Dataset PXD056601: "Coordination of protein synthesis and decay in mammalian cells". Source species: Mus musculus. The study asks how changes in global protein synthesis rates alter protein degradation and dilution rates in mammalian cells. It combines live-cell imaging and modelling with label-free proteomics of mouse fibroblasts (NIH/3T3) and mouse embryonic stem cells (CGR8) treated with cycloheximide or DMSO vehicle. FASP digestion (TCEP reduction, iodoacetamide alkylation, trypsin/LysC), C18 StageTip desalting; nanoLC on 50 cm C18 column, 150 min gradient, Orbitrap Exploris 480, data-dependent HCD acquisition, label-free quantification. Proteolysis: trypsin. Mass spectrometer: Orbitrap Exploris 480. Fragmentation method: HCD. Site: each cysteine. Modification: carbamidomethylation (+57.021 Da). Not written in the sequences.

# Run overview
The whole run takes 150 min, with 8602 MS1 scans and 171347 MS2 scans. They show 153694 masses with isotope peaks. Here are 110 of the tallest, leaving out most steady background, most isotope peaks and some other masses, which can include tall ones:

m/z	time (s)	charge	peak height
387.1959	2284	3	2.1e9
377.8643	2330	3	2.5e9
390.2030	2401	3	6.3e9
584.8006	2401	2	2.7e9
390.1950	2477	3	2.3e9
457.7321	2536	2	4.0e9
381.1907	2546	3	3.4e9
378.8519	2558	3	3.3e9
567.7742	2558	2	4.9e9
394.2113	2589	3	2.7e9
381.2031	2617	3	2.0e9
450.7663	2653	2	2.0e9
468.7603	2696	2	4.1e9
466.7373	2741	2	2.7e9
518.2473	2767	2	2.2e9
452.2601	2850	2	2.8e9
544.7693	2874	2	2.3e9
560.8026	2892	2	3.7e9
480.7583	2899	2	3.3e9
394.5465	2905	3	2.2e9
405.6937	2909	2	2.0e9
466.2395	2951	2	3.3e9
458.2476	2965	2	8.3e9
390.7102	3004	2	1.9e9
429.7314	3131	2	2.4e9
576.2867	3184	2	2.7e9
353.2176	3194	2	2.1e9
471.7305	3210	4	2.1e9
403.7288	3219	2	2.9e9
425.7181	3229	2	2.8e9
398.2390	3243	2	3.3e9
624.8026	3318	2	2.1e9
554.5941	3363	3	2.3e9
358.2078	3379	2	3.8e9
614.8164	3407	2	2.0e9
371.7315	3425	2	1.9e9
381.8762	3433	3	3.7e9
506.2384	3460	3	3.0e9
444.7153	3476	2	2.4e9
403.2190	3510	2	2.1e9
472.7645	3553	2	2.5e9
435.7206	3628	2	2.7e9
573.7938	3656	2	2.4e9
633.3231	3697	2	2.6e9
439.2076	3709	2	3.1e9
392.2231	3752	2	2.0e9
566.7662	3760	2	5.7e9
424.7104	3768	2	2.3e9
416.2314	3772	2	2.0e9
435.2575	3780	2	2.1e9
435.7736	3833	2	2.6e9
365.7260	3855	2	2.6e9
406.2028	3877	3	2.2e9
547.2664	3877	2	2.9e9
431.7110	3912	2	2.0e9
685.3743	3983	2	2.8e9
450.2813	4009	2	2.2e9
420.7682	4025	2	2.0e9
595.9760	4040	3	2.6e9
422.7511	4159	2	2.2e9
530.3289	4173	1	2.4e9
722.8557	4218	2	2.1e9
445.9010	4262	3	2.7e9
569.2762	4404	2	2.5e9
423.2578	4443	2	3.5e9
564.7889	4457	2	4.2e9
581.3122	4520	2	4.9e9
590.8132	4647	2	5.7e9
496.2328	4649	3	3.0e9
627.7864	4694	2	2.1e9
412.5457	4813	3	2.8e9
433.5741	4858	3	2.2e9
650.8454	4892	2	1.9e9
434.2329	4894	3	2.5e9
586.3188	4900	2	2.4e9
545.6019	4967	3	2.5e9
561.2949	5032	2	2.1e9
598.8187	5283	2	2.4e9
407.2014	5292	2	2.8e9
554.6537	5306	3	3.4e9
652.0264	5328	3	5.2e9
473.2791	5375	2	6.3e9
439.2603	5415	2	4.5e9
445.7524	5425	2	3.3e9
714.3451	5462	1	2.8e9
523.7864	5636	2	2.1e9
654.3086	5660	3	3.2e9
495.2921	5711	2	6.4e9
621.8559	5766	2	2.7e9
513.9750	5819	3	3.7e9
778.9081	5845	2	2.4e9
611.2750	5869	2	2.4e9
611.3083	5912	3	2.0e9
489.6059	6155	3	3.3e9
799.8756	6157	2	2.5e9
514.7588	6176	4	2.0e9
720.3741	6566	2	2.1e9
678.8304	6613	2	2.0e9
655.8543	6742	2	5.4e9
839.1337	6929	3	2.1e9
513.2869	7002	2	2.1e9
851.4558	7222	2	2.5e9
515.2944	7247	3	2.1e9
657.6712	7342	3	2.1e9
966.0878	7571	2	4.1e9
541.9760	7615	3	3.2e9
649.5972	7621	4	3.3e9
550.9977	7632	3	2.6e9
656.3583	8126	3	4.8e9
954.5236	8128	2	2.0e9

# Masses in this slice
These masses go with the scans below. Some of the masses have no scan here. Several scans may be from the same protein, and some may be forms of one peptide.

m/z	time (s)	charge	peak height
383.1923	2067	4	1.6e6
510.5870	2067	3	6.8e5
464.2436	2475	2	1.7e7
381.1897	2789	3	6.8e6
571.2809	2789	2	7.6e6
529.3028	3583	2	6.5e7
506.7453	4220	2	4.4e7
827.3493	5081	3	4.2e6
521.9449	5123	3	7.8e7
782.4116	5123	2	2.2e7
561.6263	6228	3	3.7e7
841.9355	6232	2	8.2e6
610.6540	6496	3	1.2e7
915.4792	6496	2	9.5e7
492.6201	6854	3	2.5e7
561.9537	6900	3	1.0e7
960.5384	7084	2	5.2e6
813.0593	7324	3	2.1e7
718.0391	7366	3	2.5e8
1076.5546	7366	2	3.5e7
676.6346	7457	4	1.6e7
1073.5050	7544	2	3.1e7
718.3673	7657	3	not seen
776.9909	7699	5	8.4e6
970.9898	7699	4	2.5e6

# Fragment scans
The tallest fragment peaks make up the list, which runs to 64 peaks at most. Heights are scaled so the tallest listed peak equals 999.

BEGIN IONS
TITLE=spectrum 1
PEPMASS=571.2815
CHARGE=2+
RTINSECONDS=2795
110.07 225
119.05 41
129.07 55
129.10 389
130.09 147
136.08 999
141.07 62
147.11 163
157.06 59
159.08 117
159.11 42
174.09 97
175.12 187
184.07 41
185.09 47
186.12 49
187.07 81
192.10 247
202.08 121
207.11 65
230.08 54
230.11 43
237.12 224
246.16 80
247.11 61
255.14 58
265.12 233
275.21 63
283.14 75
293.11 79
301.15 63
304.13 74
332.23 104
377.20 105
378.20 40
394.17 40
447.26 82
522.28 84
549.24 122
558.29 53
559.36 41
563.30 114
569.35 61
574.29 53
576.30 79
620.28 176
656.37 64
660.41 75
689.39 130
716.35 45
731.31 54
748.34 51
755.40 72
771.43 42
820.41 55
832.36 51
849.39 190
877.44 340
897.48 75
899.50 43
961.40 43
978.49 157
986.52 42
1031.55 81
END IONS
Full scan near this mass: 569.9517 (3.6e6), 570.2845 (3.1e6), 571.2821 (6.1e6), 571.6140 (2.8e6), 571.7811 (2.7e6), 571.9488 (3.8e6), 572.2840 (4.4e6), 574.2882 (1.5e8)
Peptide: YTGMLEDGKK
Chance of being right: 99%
What each peak is:
m/z 129.10: y1-H2O
m/z 130.09: y1-NH3
m/z 136.08: imm. Y
m/z 141.07: internal TG-H2O
m/z 147.11: y1
m/z 159.08: internal TG
m/z 186.12: internal GK
m/z 237.12: a2
m/z 247.11: b2-H2O
m/z 265.12: b2
m/z 275.21: y2
m/z 301.15: internal DGK
m/z 304.13: b3-H2O
m/z 332.23: y3
m/z 447.26: y4
m/z 558.29: y5-H2O
m/z 576.30: y5
m/z 689.39: y6
m/z 877.44: y8
m/z 978.49: y9

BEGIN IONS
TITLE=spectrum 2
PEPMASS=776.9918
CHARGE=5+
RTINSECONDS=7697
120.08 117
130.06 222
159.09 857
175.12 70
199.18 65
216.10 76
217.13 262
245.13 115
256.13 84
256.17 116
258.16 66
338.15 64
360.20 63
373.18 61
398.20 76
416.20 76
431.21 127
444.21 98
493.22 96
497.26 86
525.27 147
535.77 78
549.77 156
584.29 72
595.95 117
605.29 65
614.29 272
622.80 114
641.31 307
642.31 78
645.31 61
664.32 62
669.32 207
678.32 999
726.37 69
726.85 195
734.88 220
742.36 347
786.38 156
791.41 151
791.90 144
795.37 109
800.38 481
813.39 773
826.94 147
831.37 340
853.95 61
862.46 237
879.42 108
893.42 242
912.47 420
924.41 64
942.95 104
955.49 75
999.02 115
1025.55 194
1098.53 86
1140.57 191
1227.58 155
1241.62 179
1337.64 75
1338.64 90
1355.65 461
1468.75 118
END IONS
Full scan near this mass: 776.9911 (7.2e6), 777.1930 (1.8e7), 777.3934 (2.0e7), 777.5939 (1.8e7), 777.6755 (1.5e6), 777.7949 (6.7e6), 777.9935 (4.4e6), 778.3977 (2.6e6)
Peptide: EAHGLHGEPGLEQPFWVSSVAALLNTDLVATGSHNAR
Chance of being right: 99%
What each peak is:
m/z 120.08: imm. F
m/z 159.09: imm. W
m/z 175.12: y1
m/z 216.10: internal NT
m/z 217.13: internal PF-CO
m/z 245.13: internal PF
m/z 256.17: internal AAL
m/z 338.15: b3
m/z 360.20: y3
m/z 373.18: internal QPF
m/z 431.21: internal PFW
m/z 444.21: internal LNTD
m/z 493.22: b10++
m/z 497.26: y4
m/z 525.27: internal PGLEQ
m/z 549.77: b11++
m/z 584.29: y5
m/z 595.95: b16+++
m/z 605.29: b12-H2O++
m/z 614.29: b12++
m/z 641.31: y6
m/z 645.31: b6
m/z 669.32: b13-H2O++
m/z 678.32: b13++
m/z 726.37: y14-NH3++
m/z 726.85: b14++
m/z 734.88: y14++
m/z 742.36: y7
m/z 800.38: b15++
m/z 813.39: y8
m/z 826.94: y16++
m/z 831.37: b8
m/z 853.95: y17-NH3++
m/z 862.46: y17++
m/z 893.42: b16++
m/z 912.47: y9
m/z 942.95: b17++
m/z 999.02: y20++
m/z 1025.55: y10
m/z 1098.53: b11
m/z 1140.57: y11
m/z 1227.58: b12
m/z 1241.62: y12
m/z 1338.64: y13-NH3
m/z 1468.75: y14

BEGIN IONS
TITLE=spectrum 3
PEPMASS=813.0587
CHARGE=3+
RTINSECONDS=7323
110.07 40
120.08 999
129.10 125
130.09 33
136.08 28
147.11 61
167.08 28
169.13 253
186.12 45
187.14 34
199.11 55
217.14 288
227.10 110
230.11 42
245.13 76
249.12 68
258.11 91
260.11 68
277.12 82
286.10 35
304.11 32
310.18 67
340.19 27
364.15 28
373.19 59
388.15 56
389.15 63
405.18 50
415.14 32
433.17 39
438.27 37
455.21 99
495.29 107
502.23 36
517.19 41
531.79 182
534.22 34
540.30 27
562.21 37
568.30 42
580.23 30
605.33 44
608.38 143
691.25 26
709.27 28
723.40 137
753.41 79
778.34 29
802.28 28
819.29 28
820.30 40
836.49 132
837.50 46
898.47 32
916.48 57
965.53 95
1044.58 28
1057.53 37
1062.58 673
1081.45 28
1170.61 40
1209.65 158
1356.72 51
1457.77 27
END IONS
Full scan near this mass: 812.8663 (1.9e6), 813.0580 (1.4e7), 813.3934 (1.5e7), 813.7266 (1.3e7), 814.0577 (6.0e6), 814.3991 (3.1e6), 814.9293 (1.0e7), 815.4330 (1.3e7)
Peptide: IMQEFESDTFFPEIDLGKYK
Chance of being right: 99%
What each peak is:
m/z 120.08: imm. F
m/z 129.10: y1-H2O
m/z 130.09: y1-NH3
m/z 136.08: imm. Y
m/z 147.11: y1
m/z 186.12: internal GK
m/z 199.11: internal PE-CO
m/z 217.14: a2
m/z 227.10: internal PE
m/z 230.11: internal QE-CO
m/z 245.13: b2
m/z 249.12: internal TF
m/z 258.11: internal QE
m/z 260.11: internal MQ
m/z 277.12: internal EF
m/z 286.10: internal SDT-H2O
m/z 304.11: internal SDT
m/z 310.18: y2
m/z 340.19: internal PEI
m/z 364.15: internal FES
m/z 373.19: b3
m/z 389.15: internal MQE
m/z 405.18: internal QEF
m/z 438.27: y3
m/z 455.21: internal PEID
m/z 495.29: y4
m/z 502.23: b4
m/z 531.79: y9++
m/z 534.22: internal QEFE
m/z 568.30: internal PEIDL
m/z 605.33: y10++
m/z 608.38: y5
m/z 723.40: y6
m/z 778.34: b6
m/z 836.49: y7
m/z 965.53: y8
m/z 1044.58: y9-H2O
m/z 1062.58: y9
m/z 1081.45: b9
m/z 1209.65: y10
m/z 1356.72: y11
m/z 1457.77: y12

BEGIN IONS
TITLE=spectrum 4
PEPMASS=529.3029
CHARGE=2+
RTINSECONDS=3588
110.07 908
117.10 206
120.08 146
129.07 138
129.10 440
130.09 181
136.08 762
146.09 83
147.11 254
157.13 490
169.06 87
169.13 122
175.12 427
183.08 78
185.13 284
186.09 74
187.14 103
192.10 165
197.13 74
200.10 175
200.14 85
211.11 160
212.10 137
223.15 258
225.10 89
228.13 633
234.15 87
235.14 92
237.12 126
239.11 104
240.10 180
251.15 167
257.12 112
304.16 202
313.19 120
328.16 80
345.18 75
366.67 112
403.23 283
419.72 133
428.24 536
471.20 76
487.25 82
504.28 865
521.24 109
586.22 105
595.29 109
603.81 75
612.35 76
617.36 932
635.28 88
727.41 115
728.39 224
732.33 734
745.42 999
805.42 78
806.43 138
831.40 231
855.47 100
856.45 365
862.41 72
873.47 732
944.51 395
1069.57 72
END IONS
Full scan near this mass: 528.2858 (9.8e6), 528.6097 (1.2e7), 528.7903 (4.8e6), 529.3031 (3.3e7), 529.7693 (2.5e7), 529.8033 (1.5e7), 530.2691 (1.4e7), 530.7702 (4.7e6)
Peptide: LAQQLTVER
Chance of being right: 99%
What each peak is:
m/z 157.13: a2
m/z 175.12: y1
m/z 185.13: b2
m/z 200.10: internal AQ
m/z 257.12: internal QQ
m/z 304.16: y2
m/z 313.19: b3
m/z 328.16: internal AQQ
m/z 403.23: y3
m/z 428.24: y7-H2O++
m/z 487.25: y4-NH3
m/z 504.28: y4
m/z 617.36: y5
m/z 727.41: y6-H2O
m/z 728.39: y6-NH3
m/z 745.42: y6
m/z 855.47: y7-H2O
m/z 856.45: y7-NH3
m/z 873.47: y7
m/z 944.51: y8

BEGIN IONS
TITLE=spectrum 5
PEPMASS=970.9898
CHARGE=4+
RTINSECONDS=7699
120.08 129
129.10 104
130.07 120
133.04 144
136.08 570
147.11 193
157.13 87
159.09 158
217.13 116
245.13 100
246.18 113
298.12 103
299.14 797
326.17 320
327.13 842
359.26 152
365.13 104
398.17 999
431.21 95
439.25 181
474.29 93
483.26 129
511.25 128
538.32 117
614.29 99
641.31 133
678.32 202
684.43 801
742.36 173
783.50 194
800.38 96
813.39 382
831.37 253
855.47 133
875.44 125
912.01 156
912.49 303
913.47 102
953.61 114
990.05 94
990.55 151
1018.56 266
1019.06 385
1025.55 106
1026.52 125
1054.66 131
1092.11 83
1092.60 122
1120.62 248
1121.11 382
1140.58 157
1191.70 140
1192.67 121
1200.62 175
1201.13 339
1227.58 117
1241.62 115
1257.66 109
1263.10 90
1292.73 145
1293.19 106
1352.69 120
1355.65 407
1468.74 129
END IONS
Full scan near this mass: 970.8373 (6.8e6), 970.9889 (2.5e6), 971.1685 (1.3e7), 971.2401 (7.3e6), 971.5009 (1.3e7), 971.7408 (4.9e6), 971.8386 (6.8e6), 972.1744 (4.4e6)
The same neutral mass as scan 2, at another charge and at about the same time. Shared peaks include that scan's b15++, y6, y7, y8, y10, y11, y12 and y14.
Peptide: EAHGLHGEPGLEQPFWVSSVAALLNTDLVATGSHNAR
Chance of being right: 90%
What each peak is:
m/z 120.08: imm. F
m/z 159.09: imm. W
m/z 431.21: internal PFW
m/z 614.29: b12++
m/z 641.31: y6
m/z 678.32: b13++
m/z 742.36: y7
m/z 800.38: b15++
m/z 813.39: y8
m/z 831.37: b8
m/z 1025.55: y10
m/z 1140.58: y11
m/z 1227.58: b12
m/z 1241.62: y12
m/z 1468.74: y14
Another precursor seems to contribute: YYALCGFGGVLSCGLTHTAVVPLDLVK [z=3] - y1 147.11, y2 246.18, b2 327.13, y3 359.26, b3 398.17, y4 474.29, b4 511.25, y6 684.43, y7 783.50, y10 1054.66, y11 1191.70

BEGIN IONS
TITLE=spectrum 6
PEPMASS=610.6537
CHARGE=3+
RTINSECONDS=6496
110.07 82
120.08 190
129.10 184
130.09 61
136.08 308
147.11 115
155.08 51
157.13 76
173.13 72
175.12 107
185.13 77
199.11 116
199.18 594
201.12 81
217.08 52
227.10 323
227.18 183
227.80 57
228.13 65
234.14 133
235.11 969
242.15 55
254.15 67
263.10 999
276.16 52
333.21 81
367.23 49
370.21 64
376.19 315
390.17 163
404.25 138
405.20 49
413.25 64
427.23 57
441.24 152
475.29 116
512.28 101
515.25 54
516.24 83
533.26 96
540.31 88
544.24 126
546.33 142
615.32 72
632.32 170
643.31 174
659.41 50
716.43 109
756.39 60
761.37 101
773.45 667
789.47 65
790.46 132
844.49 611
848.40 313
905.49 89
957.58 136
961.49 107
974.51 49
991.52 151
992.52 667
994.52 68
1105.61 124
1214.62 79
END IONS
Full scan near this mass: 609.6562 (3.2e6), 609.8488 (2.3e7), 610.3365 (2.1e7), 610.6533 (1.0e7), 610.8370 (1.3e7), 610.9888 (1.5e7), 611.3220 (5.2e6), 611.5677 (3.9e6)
Peptide: LLPEYPGVLSEVQEEK
Chance of being right: 99%
What each peak is:
m/z 129.10: y1-H2O
m/z 130.09: y1-NH3
m/z 136.08: imm. Y
m/z 147.11: y1
m/z 199.18: a2
m/z 227.18: b2
m/z 254.15: internal PGV
m/z 276.16: y2
m/z 367.23: internal PGVL
m/z 390.17: internal PEY
m/z 405.20: y3
m/z 515.25: y4-H2O
m/z 516.24: y4-NH3
m/z 533.26: y4
m/z 544.24: internal PEYPG
m/z 632.32: y5
m/z 643.31: internal PEYPGV
m/z 761.37: y6
m/z 848.40: y7
m/z 961.49: y8
m/z 1214.62: y11

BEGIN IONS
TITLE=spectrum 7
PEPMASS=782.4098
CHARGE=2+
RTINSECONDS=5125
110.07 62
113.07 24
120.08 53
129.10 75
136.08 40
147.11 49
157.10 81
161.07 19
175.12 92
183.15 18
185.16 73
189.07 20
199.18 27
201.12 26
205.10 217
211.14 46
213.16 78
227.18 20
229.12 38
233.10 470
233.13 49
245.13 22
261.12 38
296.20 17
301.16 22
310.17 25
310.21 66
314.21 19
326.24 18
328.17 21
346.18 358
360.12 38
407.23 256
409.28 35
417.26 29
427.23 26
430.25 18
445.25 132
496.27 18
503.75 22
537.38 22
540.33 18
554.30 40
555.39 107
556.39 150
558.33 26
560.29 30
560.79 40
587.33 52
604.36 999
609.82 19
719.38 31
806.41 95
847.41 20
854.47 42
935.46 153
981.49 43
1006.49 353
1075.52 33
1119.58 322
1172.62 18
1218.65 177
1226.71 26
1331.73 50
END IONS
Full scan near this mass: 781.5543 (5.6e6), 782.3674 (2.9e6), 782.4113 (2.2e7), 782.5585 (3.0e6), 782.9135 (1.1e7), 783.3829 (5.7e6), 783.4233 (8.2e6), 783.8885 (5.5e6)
Peptide: TMIVLAESDPGFKR
Chance of being right: 99%
What each peak is:
m/z 120.08: imm. F
m/z 175.12: y1
m/z 185.16: internal IV-CO
m/z 205.10: a2
m/z 213.16: internal IV
m/z 233.10: b2
m/z 245.13: internal MI
m/z 326.24: internal IVL
m/z 328.17: b3-H2O
m/z 346.18: b3
m/z 427.23: b4-H2O
m/z 430.25: internal PGFK
m/z 445.25: b4
m/z 503.75: y9++
m/z 540.33: b5-H2O
m/z 558.33: b5
m/z 560.29: y10++
m/z 560.79: y10++ isotope
m/z 587.33: y5-NH3
m/z 604.36: y5
m/z 609.82: y11++
m/z 719.38: y6
m/z 806.41: y7
m/z 935.46: y8
m/z 1006.49: y9
m/z 1119.58: y10
m/z 1218.65: y11
m/z 1331.73: y12

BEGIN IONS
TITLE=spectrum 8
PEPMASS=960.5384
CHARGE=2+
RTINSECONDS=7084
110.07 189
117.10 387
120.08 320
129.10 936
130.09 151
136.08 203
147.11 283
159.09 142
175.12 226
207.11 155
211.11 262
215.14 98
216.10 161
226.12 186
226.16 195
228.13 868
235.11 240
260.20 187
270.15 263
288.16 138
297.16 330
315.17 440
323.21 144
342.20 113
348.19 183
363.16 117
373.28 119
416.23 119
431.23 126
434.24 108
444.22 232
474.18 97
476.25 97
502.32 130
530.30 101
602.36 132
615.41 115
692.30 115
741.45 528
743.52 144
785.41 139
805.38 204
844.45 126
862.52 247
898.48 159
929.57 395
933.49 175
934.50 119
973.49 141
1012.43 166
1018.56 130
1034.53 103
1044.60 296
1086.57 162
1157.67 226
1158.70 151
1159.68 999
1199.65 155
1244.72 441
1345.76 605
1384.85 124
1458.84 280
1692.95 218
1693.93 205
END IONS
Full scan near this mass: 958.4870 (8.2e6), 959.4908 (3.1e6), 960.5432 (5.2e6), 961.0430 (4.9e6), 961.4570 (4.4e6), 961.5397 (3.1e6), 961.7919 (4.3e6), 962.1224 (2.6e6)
Peptide: VQSFLTSLDGEKLELLK
Chance of being right: 99%
What each peak is:
m/z 120.08: imm. F
m/z 129.10: y1-H2O
m/z 130.09: y1-NH3
m/z 147.11: y1
m/z 207.11: internal SF-CO
m/z 211.11: b2-NH3
m/z 215.14: internal LT
m/z 216.10: internal QS
m/z 228.13: b2
m/z 235.11: internal SF
m/z 260.20: y2
m/z 297.16: b3-H2O
m/z 315.17: b3
m/z 348.19: internal SFL
m/z 363.16: internal QSF
m/z 373.28: y3
m/z 444.22: b4-H2O
m/z 502.32: y4
m/z 615.41: y5
m/z 929.57: y8
m/z 973.49: b9-H2O
m/z 1044.60: y9
m/z 1157.67: y10
m/z 1244.72: y11
m/z 1345.76: y12
m/z 1458.84: y13
m/z 1692.95: y15
Another precursor seems to contribute: SSILLDVKPWDDETDMTKLEECVR [z=3] - y1 175.12, b3 288.16, y5 692.30, y6 805.38, y7 933.49, y8 1034.53

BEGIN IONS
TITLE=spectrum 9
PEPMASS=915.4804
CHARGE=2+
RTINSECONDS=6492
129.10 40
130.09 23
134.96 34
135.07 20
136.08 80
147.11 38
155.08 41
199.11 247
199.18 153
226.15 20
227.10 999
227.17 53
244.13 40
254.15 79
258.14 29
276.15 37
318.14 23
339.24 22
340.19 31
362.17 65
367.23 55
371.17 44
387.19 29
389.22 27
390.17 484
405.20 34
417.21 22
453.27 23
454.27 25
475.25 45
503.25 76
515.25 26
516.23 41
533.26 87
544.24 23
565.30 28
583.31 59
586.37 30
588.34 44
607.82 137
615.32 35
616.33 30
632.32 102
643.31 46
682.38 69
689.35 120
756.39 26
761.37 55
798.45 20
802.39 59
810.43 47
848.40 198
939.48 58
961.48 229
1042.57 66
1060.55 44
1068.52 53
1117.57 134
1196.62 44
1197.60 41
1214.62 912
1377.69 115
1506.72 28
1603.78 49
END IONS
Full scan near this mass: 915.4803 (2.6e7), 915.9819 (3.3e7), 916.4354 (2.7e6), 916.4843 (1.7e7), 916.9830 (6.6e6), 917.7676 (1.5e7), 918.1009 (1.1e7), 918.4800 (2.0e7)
The same neutral mass as scan 6, in a different charge state and at about the same time. The peaks in common include scan 6's y2, y3, y4, y5, y6, y7, y8 and y11.
Peptide: LLPEYPGVLSEVQEEK
Chance of being right: 99%
What each peak is:
m/z 129.10: y1-H2O
m/z 130.09: y1-NH3
m/z 136.08: imm. Y
m/z 147.11: y1
m/z 155.08: internal PG
m/z 199.11: internal PE-CO
m/z 199.18: a2
m/z 227.10: internal PE
m/z 227.17: b2
m/z 254.15: internal PGV
m/z 258.14: y2-H2O
m/z 276.15: y2
m/z 318.14: internal YPG
m/z 340.19: internal LPE
m/z 367.23: internal PGVL
m/z 390.17: internal PEY
m/z 405.20: y3
m/z 417.21: internal YPGV
m/z 453.27: b4
m/z 503.25: internal LPEY
m/z 515.25: y4-H2O
m/z 516.23: y4-NH3
m/z 533.26: y4
m/z 544.24: internal PEYPG
m/z 583.31: internal PGVLSE
m/z 588.34: a5
m/z 607.82: y11++
m/z 616.33: b5
m/z 632.32: y5
m/z 643.31: internal PEYPGV
m/z 689.35: y12++
m/z 761.37: y6
m/z 802.39: y14++
m/z 848.40: y7
m/z 961.48: y8
m/z 1060.55: y9
m/z 1117.57: y10
m/z 1196.62: y11-H2O
m/z 1197.60: y11-NH3
m/z 1214.62: y11
m/z 1377.69: y12
m/z 1506.72: y13
m/z 1603.78: y14

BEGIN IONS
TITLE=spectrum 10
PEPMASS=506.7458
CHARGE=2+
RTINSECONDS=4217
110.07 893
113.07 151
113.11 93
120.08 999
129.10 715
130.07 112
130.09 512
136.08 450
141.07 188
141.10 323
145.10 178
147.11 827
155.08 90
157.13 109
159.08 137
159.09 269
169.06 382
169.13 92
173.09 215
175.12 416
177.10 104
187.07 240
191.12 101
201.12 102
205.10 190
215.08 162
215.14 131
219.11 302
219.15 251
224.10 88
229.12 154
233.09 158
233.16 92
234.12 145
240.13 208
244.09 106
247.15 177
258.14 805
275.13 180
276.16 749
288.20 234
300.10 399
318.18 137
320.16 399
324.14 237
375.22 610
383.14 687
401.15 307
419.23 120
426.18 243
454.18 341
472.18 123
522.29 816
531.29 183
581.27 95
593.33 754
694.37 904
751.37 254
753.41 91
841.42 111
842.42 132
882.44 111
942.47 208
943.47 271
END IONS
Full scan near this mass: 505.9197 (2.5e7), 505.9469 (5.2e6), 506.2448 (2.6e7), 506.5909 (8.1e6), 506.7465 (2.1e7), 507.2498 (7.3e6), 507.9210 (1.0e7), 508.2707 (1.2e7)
Peptide: no confident match

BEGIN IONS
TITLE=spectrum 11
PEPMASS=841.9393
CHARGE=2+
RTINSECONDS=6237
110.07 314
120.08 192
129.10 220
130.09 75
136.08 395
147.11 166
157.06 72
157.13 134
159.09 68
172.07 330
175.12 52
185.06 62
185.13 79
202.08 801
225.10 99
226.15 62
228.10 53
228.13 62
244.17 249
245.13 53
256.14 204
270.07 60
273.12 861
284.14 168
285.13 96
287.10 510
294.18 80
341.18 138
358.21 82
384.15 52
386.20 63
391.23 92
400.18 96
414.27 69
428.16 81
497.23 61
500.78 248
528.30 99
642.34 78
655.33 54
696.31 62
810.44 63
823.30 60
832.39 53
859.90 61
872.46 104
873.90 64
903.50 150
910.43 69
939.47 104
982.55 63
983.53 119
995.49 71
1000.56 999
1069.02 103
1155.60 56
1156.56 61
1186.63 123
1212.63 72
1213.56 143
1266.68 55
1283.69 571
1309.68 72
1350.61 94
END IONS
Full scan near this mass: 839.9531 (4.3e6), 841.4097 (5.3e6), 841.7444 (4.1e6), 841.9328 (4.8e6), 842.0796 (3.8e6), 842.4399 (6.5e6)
Peptide: NGDLPWPPLRNEFK
Chance of being right: 99%
What each peak is:
m/z 120.08: imm. F
m/z 129.10: y1-H2O
m/z 130.09: y1-NH3
m/z 147.11: y1
m/z 159.09: imm. W
m/z 172.07: b2
m/z 270.07: b3-NH3
m/z 287.10: b3
m/z 294.18: y2
m/z 400.18: b4
m/z 497.23: b5
m/z 500.78: y8++
m/z 642.34: y10++
m/z 903.50: y7
m/z 982.55: y8-H2O
m/z 983.53: y8-NH3
m/z 1000.56: y8
m/z 1186.63: y9
m/z 1283.69: y10
Another precursor seems to contribute: SNAIFGLGVLAEHGGCPAQDHFPK [z=3] - b2 202.08, y2 244.17, b3 273.12, b4 386.20, y3 391.23, y8 939.47, b13 1309.68, y12 1350.61

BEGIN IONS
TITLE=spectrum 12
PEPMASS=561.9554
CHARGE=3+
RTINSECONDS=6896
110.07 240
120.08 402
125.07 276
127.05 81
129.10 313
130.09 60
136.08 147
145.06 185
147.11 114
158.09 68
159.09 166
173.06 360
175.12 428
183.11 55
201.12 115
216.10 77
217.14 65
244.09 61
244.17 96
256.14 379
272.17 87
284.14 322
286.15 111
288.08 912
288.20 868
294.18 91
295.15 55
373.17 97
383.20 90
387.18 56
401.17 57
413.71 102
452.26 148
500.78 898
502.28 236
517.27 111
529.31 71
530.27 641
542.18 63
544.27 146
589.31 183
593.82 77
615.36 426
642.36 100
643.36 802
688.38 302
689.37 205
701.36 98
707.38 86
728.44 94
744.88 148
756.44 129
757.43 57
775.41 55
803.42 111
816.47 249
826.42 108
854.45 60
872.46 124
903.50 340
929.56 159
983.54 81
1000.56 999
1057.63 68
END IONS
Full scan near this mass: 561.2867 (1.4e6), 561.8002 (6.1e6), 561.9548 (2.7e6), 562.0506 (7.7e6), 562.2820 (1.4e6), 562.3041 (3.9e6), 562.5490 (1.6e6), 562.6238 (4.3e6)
Compared with scan 11, this peptide measures about 0.98 Da heavier. Recurring here: scan 11's y1, y2, y7, y8, y8++ and y10++. Shifted by that mass: scan 11's b2 to 173.06, b3 to 288.08, b4 to 401.17.
Peptide: N(+0.98)GDLPWPPLRNEFK
Chance of being right: 98%
What each peak is:
m/z 120.08: imm. F
m/z 129.10: y1-H2O
m/z 130.09: y1-NH3
m/z 145.06: a2
m/z 147.11: y1
m/z 159.09: imm. W
m/z 173.06: b2
m/z 288.08: b3
m/z 294.18: y2
m/z 401.17: b4
m/z 452.26: y7++
m/z 500.78: y8++
m/z 593.82: y9++
m/z 642.36: y10++
m/z 903.50: y7
m/z 1000.56: y8

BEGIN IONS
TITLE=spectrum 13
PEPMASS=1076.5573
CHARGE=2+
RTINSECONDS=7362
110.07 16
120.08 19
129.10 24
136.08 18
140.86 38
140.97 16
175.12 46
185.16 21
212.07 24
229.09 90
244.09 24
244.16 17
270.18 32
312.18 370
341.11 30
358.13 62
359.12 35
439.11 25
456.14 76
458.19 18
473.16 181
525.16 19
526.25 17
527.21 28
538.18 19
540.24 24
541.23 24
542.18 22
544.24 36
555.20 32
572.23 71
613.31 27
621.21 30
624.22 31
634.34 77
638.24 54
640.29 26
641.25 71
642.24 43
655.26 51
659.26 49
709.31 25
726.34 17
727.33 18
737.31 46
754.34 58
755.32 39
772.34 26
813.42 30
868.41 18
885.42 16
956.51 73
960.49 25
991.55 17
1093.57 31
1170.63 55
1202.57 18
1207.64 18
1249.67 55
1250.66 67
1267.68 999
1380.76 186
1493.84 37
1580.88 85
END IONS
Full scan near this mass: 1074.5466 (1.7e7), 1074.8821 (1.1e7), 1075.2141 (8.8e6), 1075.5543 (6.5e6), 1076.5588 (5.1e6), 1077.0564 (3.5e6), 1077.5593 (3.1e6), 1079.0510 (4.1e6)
Peptide: NNEDVSIIPPLFTVSVDHR
Chance of being right: 99%
What each peak is:
m/z 110.07: imm. H
m/z 120.08: imm. F
m/z 175.12: y1
m/z 212.07: b2-NH3
m/z 229.09: b2
m/z 244.09: internal NE
m/z 312.18: y2
m/z 341.11: b3-NH3
m/z 358.13: b3
m/z 359.12: internal NED
m/z 456.14: b4-NH3
m/z 458.19: internal NEDV
m/z 473.16: b4
m/z 544.24: a5
m/z 555.20: b5-NH3
m/z 572.23: b5
m/z 613.31: y5
m/z 634.34: y11++
m/z 641.25: b6-H2O
m/z 642.24: b6-NH3
m/z 659.26: b6
m/z 754.34: b7-H2O
m/z 755.32: b7-NH3
m/z 772.34: b7
m/z 813.42: y7
m/z 868.41: b8-NH3
m/z 885.42: b8
m/z 960.49: y8
m/z 1170.63: y10
m/z 1249.67: y11-H2O
m/z 1250.66: y11-NH3
m/z 1267.68: y11
m/z 1380.76: y12
m/z 1493.84: y13
m/z 1580.88: y14

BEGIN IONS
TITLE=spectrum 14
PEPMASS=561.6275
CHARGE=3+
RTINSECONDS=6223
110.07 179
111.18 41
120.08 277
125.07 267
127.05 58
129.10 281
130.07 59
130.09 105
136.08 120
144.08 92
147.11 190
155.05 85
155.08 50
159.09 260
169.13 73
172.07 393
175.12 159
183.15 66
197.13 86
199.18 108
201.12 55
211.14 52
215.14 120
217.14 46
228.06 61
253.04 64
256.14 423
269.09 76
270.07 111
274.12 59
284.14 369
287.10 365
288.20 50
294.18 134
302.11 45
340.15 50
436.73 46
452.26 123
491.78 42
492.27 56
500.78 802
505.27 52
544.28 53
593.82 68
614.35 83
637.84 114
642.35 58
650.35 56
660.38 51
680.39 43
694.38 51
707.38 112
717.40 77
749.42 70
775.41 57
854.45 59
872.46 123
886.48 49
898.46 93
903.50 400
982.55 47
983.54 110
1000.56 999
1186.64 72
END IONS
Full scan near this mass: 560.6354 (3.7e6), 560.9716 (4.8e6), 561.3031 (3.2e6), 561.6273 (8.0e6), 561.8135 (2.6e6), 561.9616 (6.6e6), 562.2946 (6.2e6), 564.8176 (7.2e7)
Same neutral mass as scan 11, in a different charge state and at about the same time. Recurring here: that scan's b3, y1, y2, y7, y8, y8++, y9 and y10++.
Peptide: NGDLPWPPLRNEFK
Chance of being right: 99%
What each peak is:
m/z 120.08: imm. F
m/z 129.10: y1-H2O
m/z 130.09: y1-NH3
m/z 144.08: a2
m/z 147.11: y1
m/z 155.05: b2-NH3
m/z 159.09: imm. W
m/z 172.07: b2
m/z 183.15: internal LP-CO
m/z 211.14: internal LP
m/z 256.14: internal PW-CO
m/z 269.09: b3-H2O
m/z 270.07: b3-NH3
m/z 284.14: internal PW
m/z 287.10: b3
m/z 294.18: y2
m/z 452.26: y7++
m/z 491.78: y8-H2O++
m/z 492.27: y8-NH3++
m/z 500.78: y8++
m/z 593.82: y9++
m/z 642.35: y10++
m/z 707.38: internal PPLRNE
m/z 886.48: y7-NH3
m/z 903.50: y7
m/z 982.55: y8-H2O
m/z 983.54: y8-NH3
m/z 1000.56: y8
m/z 1186.64: y9

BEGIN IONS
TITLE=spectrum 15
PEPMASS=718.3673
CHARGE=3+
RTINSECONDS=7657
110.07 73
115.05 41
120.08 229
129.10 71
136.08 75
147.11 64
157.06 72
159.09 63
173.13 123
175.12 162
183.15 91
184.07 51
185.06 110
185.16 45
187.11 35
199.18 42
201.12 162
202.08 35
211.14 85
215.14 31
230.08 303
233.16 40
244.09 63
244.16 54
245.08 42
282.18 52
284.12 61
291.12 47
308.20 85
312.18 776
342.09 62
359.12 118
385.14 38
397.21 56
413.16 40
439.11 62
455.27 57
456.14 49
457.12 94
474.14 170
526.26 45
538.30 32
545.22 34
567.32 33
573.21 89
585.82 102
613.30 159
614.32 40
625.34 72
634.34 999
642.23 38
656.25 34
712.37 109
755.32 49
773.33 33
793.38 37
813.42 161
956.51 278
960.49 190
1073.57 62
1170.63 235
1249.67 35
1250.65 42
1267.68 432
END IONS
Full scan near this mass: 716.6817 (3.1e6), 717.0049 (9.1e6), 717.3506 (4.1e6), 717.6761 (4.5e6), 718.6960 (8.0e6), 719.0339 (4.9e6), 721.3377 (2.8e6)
Relative to scan 13, the neutral mass is about 0.98 Da heavier. Shared peaks include that scan's y1, y2, y5, y7, y8, y10, y11 and y11++. Shifted by that mass: that scan's b2 to 230.08, b3 to 359.12, b4 to 474.14, b5 to 573.21, b7 to 773.33.
Peptide: NN(+0.98)EDVSIIPPLFTVSVDHR
Chance of being right: 75%
Could also be: N(+0.98)NEDVSIIPPLFTVSVDHR (prob. 20%)
Same sequence; the site is what is uncertain.
What each peak is for the leading candidate:
m/z 110.07: imm. H
m/z 120.08: imm. F
m/z 173.13: internal SI-CO
m/z 175.12: y1
m/z 183.15: internal IP-CO
m/z 187.11: internal VS
m/z 201.12: internal SI
m/z 202.08: a2
m/z 211.14: internal IP
m/z 230.08: b2
m/z 245.08: internal N(+0.98)E
m/z 308.20: internal IPP
m/z 312.18: y2
m/z 342.09: b3-NH3
m/z 359.12: b3
m/z 455.27: internal PPLF
m/z 456.14: b4-H2O
m/z 457.12: b4-NH3
m/z 474.14: b4
m/z 545.22: a5
m/z 573.21: b5
m/z 585.82: y10++
m/z 613.30: y5
m/z 625.34: y11-H2O++
m/z 634.34: y11++
m/z 642.23: b6-H2O
m/z 712.37: y6
m/z 755.32: b7-H2O
m/z 773.33: b7
m/z 813.42: y7
m/z 960.49: y8
m/z 1073.57: y9
m/z 1170.63: y10
m/z 1249.67: y11-H2O
m/z 1250.65: y11-NH3
m/z 1267.68: y11

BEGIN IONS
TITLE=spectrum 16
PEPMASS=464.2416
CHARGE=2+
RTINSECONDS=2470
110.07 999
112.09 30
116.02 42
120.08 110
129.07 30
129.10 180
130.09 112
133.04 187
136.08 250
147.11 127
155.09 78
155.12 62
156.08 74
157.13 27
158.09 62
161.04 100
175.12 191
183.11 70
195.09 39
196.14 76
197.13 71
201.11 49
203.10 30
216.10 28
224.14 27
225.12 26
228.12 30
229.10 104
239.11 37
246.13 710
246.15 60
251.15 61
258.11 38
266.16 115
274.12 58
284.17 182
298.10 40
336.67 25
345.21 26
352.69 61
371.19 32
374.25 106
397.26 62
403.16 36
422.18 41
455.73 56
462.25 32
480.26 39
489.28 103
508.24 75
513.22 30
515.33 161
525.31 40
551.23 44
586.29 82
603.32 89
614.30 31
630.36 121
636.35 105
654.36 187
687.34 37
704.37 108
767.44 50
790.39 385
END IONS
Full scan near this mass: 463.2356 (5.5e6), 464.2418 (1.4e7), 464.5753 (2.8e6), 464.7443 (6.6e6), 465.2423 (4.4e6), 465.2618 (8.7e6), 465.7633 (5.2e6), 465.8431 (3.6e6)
Peptide: CIEQLHK
Chance of being right: 90%
What each peak is:
m/z 110.07: imm. H
m/z 129.10: y1-H2O
m/z 130.09: y1-NH3
m/z 133.04: a1
m/z 147.11: y1
m/z 246.13: a2
m/z 251.15: internal LH
m/z 258.11: internal EQ
m/z 266.16: y2-H2O
m/z 274.12: b2
m/z 284.17: y2
m/z 371.19: internal IEQ
m/z 397.26: y3
m/z 403.16: b3
m/z 455.73: precursor-NH3++
m/z 513.22: b4-H2O
m/z 525.31: y4
m/z 636.35: y5-H2O
m/z 654.36: y5
m/z 767.44: y6

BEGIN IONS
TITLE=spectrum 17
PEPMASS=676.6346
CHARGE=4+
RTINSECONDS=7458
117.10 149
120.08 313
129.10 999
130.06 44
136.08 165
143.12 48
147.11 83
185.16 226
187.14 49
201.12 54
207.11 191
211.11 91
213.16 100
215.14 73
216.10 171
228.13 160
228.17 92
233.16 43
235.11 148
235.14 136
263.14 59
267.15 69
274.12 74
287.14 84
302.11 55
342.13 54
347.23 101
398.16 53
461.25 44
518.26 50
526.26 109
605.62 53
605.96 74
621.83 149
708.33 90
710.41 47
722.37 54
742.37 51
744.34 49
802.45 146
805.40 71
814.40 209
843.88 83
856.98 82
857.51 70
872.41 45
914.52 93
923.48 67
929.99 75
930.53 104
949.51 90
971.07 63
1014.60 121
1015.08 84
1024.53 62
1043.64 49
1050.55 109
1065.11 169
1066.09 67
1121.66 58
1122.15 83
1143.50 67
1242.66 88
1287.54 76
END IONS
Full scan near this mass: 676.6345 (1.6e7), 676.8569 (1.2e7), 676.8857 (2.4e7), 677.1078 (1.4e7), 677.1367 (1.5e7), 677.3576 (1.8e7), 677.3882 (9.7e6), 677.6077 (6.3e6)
Compared with scan 8, the neutral mass is about 783.45 Da heavier. Shared peaks include scan 8's b2 and y1. Moved by the same mass: scan 8's y2 to 1043.64 (y9 here).
Peptide: VQSFLTSLDGEKLELLKNDLISIK
Chance of being right: 90%
What each peak is:
m/z 120.08: imm. F
m/z 129.10: y1-H2O
m/z 147.11: y1
m/z 211.11: b2-NH3
m/z 228.13: b2
m/z 347.23: y3
m/z 710.41: y19+++
m/z 802.45: y7
m/z 914.52: y16++
m/z 971.07: y17++
m/z 1014.60: y18++
m/z 1043.64: y9
m/z 1065.11: y19++
m/z 1121.66: y20++

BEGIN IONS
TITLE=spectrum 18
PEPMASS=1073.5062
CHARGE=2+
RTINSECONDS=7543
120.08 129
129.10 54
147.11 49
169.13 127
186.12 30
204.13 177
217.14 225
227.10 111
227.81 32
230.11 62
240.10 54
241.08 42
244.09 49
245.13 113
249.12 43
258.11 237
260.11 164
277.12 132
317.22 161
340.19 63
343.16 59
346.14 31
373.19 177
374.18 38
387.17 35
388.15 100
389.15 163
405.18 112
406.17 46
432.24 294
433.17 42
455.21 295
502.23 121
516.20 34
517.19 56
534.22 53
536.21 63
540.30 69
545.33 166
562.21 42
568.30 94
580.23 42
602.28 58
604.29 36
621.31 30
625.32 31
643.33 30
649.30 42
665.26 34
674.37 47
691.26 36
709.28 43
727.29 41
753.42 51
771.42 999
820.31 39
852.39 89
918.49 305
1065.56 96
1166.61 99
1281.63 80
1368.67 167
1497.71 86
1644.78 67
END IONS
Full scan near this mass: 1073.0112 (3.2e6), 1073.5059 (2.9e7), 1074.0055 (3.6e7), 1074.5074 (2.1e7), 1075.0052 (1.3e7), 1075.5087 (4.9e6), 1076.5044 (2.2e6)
Compared with scan 3, this peptide measures about 291.16 Da lighter. Recurring here: that scan's b2, b3, b4 and y1. Moved by the same mass: that scan's y4 to 204.13 (y2 here), y5 to 317.22 (y3 here), y6 to 432.24 (y4 here), y7 to 545.33 (y5 here), y8 to 674.37 (y6 here).
Peptide: IMQEFESDTFFPEIDLGK
Chance of being right: 99%
What each peak is:
m/z 120.08: imm. F
m/z 129.10: y1-H2O
m/z 147.11: y1
m/z 186.12: y2-H2O
m/z 204.13: y2
m/z 217.14: a2
m/z 227.10: internal PE
m/z 230.11: internal QE-CO
m/z 240.10: internal QE-H2O
m/z 245.13: b2
m/z 249.12: internal TF
m/z 258.11: internal QE
m/z 260.11: internal MQ
m/z 277.12: internal EF
m/z 317.22: y3
m/z 340.19: internal PEI
m/z 373.19: b3
m/z 387.17: internal QEF-H2O
m/z 389.15: internal MQE
m/z 405.18: internal QEF
m/z 432.24: y4
m/z 455.21: internal PEID
m/z 502.23: b4
m/z 534.22: internal QEFE
m/z 536.21: internal MQEF
m/z 545.33: y5
m/z 568.30: internal PEIDL
m/z 625.32: internal PEIDLG
m/z 649.30: b5
m/z 674.37: y6
m/z 753.42: y7-H2O
m/z 771.42: y7
m/z 918.49: y8
m/z 1065.56: y9
m/z 1166.61: y10
m/z 1281.63: y11
m/z 1368.67: y12
m/z 1497.71: y13
m/z 1644.78: y14

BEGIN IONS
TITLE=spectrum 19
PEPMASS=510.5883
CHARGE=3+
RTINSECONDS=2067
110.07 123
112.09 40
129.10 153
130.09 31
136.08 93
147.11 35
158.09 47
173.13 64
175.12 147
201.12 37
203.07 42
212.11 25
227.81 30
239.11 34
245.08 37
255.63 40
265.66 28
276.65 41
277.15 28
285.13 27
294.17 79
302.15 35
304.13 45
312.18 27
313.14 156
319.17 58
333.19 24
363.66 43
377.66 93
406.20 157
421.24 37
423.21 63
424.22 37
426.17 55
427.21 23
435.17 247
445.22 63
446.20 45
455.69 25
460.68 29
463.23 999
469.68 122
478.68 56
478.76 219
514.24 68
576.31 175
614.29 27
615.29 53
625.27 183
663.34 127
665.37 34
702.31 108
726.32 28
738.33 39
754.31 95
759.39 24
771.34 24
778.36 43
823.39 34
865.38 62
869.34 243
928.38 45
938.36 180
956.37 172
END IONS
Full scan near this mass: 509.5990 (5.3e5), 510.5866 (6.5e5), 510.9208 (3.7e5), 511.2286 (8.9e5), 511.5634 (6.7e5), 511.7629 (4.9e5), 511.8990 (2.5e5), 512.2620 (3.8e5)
Peptide: KGTHQLYSTSHDR
Chance of being right: 99%
What each peak is:
m/z 110.07: imm. H
m/z 112.09: imm. R-NH3
m/z 136.08: imm. Y
m/z 158.09: y1-NH3
m/z 175.12: y1
m/z 276.65: b5++
m/z 333.19: b6++
m/z 406.20: b7-NH3++
m/z 424.22: b4
m/z 427.21: y3
m/z 514.24: y4
m/z 615.29: y5
m/z 665.37: b6
m/z 702.31: y6
m/z 865.38: y7
Another precursor seems to contribute: RHESDEDSLGSSGR [z=3] - b2 294.17, y3 319.17, b3 423.21, y5 463.23, y6 576.31, b5 625.27, y7 663.34, b6 754.31, b7 869.34, b8 956.37

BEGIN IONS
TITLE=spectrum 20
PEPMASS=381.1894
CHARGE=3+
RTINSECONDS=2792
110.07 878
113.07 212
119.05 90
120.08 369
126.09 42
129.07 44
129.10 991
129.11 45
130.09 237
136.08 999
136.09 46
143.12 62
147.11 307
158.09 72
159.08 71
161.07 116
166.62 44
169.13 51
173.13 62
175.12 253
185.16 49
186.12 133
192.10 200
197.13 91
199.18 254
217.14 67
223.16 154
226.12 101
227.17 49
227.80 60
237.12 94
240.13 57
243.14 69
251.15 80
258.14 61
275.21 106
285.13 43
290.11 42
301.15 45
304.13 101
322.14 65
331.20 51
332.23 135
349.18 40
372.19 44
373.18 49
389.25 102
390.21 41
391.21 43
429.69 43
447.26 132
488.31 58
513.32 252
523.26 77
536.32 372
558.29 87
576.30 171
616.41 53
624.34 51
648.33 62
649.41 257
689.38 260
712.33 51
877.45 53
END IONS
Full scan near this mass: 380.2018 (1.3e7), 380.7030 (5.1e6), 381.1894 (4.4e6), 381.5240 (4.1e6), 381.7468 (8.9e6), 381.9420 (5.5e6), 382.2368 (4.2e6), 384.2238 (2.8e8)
The same neutral mass as scan 1, in a different charge state and at about the same time. The peaks in common include that scan's y1, y2, y3, y4, y5, y6 and y8.
Peptide: YTGMLEDGKK
Chance of being right: 99%
What each peak is:
m/z 129.10: y1-H2O
m/z 130.09: y1-NH3
m/z 136.08: imm. Y
m/z 147.11: y1
m/z 166.62: y3++
m/z 237.12: a2
m/z 275.21: y2
m/z 290.11: internal TGM
m/z 301.15: internal DGK
m/z 304.13: b3-H2O
m/z 322.14: b3
m/z 332.23: y3
m/z 447.26: y4
m/z 558.29: y5-H2O
m/z 576.30: y5
m/z 689.38: y6
m/z 877.45: y8

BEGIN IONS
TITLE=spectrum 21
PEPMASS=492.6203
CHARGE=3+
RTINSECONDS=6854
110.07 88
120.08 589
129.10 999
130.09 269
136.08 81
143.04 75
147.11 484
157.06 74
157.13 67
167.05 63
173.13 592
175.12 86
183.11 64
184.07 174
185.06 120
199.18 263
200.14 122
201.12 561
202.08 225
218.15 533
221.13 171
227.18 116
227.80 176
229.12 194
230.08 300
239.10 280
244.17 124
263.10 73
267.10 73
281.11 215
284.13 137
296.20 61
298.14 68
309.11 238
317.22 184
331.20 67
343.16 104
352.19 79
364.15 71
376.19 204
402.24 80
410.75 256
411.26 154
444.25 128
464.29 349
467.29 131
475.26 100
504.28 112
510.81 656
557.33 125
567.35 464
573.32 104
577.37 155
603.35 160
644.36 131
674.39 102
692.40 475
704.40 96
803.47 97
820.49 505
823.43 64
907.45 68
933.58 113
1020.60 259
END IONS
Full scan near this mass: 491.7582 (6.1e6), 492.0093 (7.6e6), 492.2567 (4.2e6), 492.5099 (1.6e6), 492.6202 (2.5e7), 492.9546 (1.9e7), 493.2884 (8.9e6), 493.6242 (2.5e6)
Peptide: NDLISIKDIFVAK
Chance of being right: 99%
What each peak is:
m/z 120.08: imm. F
m/z 129.10: y1-H2O
m/z 130.09: y1-NH3
m/z 147.11: y1
m/z 199.18: internal LI-CO
m/z 200.14: y2-H2O
m/z 201.12: y2-NH3
m/z 202.08: a2
m/z 218.15: y2
m/z 227.18: internal LI
m/z 229.12: internal DL
m/z 230.08: b2
m/z 317.22: y3
m/z 343.16: b3
m/z 376.19: internal DIF
m/z 402.24: y7-NH3++
m/z 410.75: y7++
m/z 444.25: internal SIKD
m/z 464.29: y4
m/z 467.29: y8++
m/z 475.26: internal DIFV
m/z 504.28: internal KDIF
m/z 510.81: y9++
m/z 567.35: y10++
m/z 577.37: y5
m/z 674.39: y6-H2O
m/z 692.40: y6
m/z 803.47: y7-NH3
m/z 820.49: y7
m/z 933.58: y8
m/z 1020.60: y9

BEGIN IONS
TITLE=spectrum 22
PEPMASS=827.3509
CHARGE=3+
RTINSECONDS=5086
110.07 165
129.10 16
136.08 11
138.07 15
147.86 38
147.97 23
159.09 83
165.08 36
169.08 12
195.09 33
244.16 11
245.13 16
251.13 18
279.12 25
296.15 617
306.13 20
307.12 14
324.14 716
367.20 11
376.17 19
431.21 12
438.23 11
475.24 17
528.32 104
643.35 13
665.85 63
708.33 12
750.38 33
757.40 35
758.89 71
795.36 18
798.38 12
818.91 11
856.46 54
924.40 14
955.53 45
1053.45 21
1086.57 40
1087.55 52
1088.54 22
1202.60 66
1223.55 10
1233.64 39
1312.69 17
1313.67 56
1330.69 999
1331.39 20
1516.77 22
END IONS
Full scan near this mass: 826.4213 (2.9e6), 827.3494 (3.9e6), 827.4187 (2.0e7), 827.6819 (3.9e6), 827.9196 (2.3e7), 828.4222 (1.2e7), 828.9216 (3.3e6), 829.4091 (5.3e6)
Peptide: ESENEANPEEQGLEESGEEFAR
Chance of being right: 60%
What each peak is:
m/z 708.33: y6
m/z 795.36: y7
m/z 924.40: y8
m/z 1053.45: y9
m/z 1223.55: y11
Another precursor seems to contribute: HWPFMVVNDAGRPK [z=2] - y2 244.16, b2 324.14, y5 528.32, y6 643.35, y7 757.40, b6 798.38, y8 856.46, y9 955.53, y10 1086.57, y11 1233.64, y12 1330.69, y13 1516.77

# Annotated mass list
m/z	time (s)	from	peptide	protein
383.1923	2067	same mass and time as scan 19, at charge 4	KGTHQLYSTSHDR	Rrp9
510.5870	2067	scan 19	KGTHQLYSTSHDR	Rrp9
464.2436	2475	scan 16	CIEQLHK	Fam114a1
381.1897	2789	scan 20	YTGMLEDGKK	Fkbp1a
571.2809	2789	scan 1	YTGMLEDGKK	Fkbp1a
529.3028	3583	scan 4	LAQQLTVER	Fam114a1
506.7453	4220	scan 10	not assigned	-
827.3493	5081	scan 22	ESENEANPEEQGLEESGEEFAR (uncertain)	Fam114a1, if the peptide is right
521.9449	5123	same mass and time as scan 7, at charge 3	TMIVLAESDPGFKR	Fam114a1
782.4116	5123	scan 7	TMIVLAESDPGFKR	Fam114a1
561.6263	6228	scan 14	NGDLPWPPLRNEFK	Dhfr
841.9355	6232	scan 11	NGDLPWPPLRNEFK	Dhfr
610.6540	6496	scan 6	LLPEYPGVLSEVQEEK	Dhfr
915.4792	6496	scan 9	LLPEYPGVLSEVQEEK	Dhfr
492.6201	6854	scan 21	NDLISIKDIFVAK	Fam114a1
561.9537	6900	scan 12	N(+0.98)GDLPWPPLRNEFK	Dhfr
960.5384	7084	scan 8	VQSFLTSLDGEKLELLK	Fam114a1
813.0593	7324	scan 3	IMQEFESDTFFPEIDLGKYK	Dhfr
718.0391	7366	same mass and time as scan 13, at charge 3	NNEDVSIIPPLFTVSVDHR	Ssr4
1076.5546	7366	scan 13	NNEDVSIIPPLFTVSVDHR	Ssr4
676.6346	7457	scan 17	VQSFLTSLDGEKLELLKNDLISIK	Fam114a1
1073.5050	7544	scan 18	IMQEFESDTFFPEIDLGK	Dhfr
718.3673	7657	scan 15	NN(+0.98)EDVSIIPPLFTVSVDHR (site uncertain)	Ssr4
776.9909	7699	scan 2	EAHGLHGEPGLEQPFWVSSVAALLNTDLVATGSHNAR	Rrp9
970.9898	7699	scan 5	EAHGLHGEPGLEQPFWVSSVAALLNTDLVATGSHNAR	Rrp9

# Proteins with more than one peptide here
- Scans 2, 5 and 19: 2 peptides of U3 small nucleolar RNA-interacting protein 2 (Rrp9, Q91WM3). These scans cover residues 251-263 and 363-399 of its 475 residues.
- Scans 3, 6, 9, 11, 12, 14 and 18: 4 peptides of Dihydrofolate reductase (Dhfr, P00375). These scans cover residues 20-33 and 139-174 of its 187 residues.
- Scans 4, 7, 8, 16, 17 and 21: 6 peptides of Protein Noxp20 (Fam114a1, Q9D281). These scans cover residues 239-252, 278-286, 317-346 and 459-465 of its 569 residues. Scan 22 may belong here too.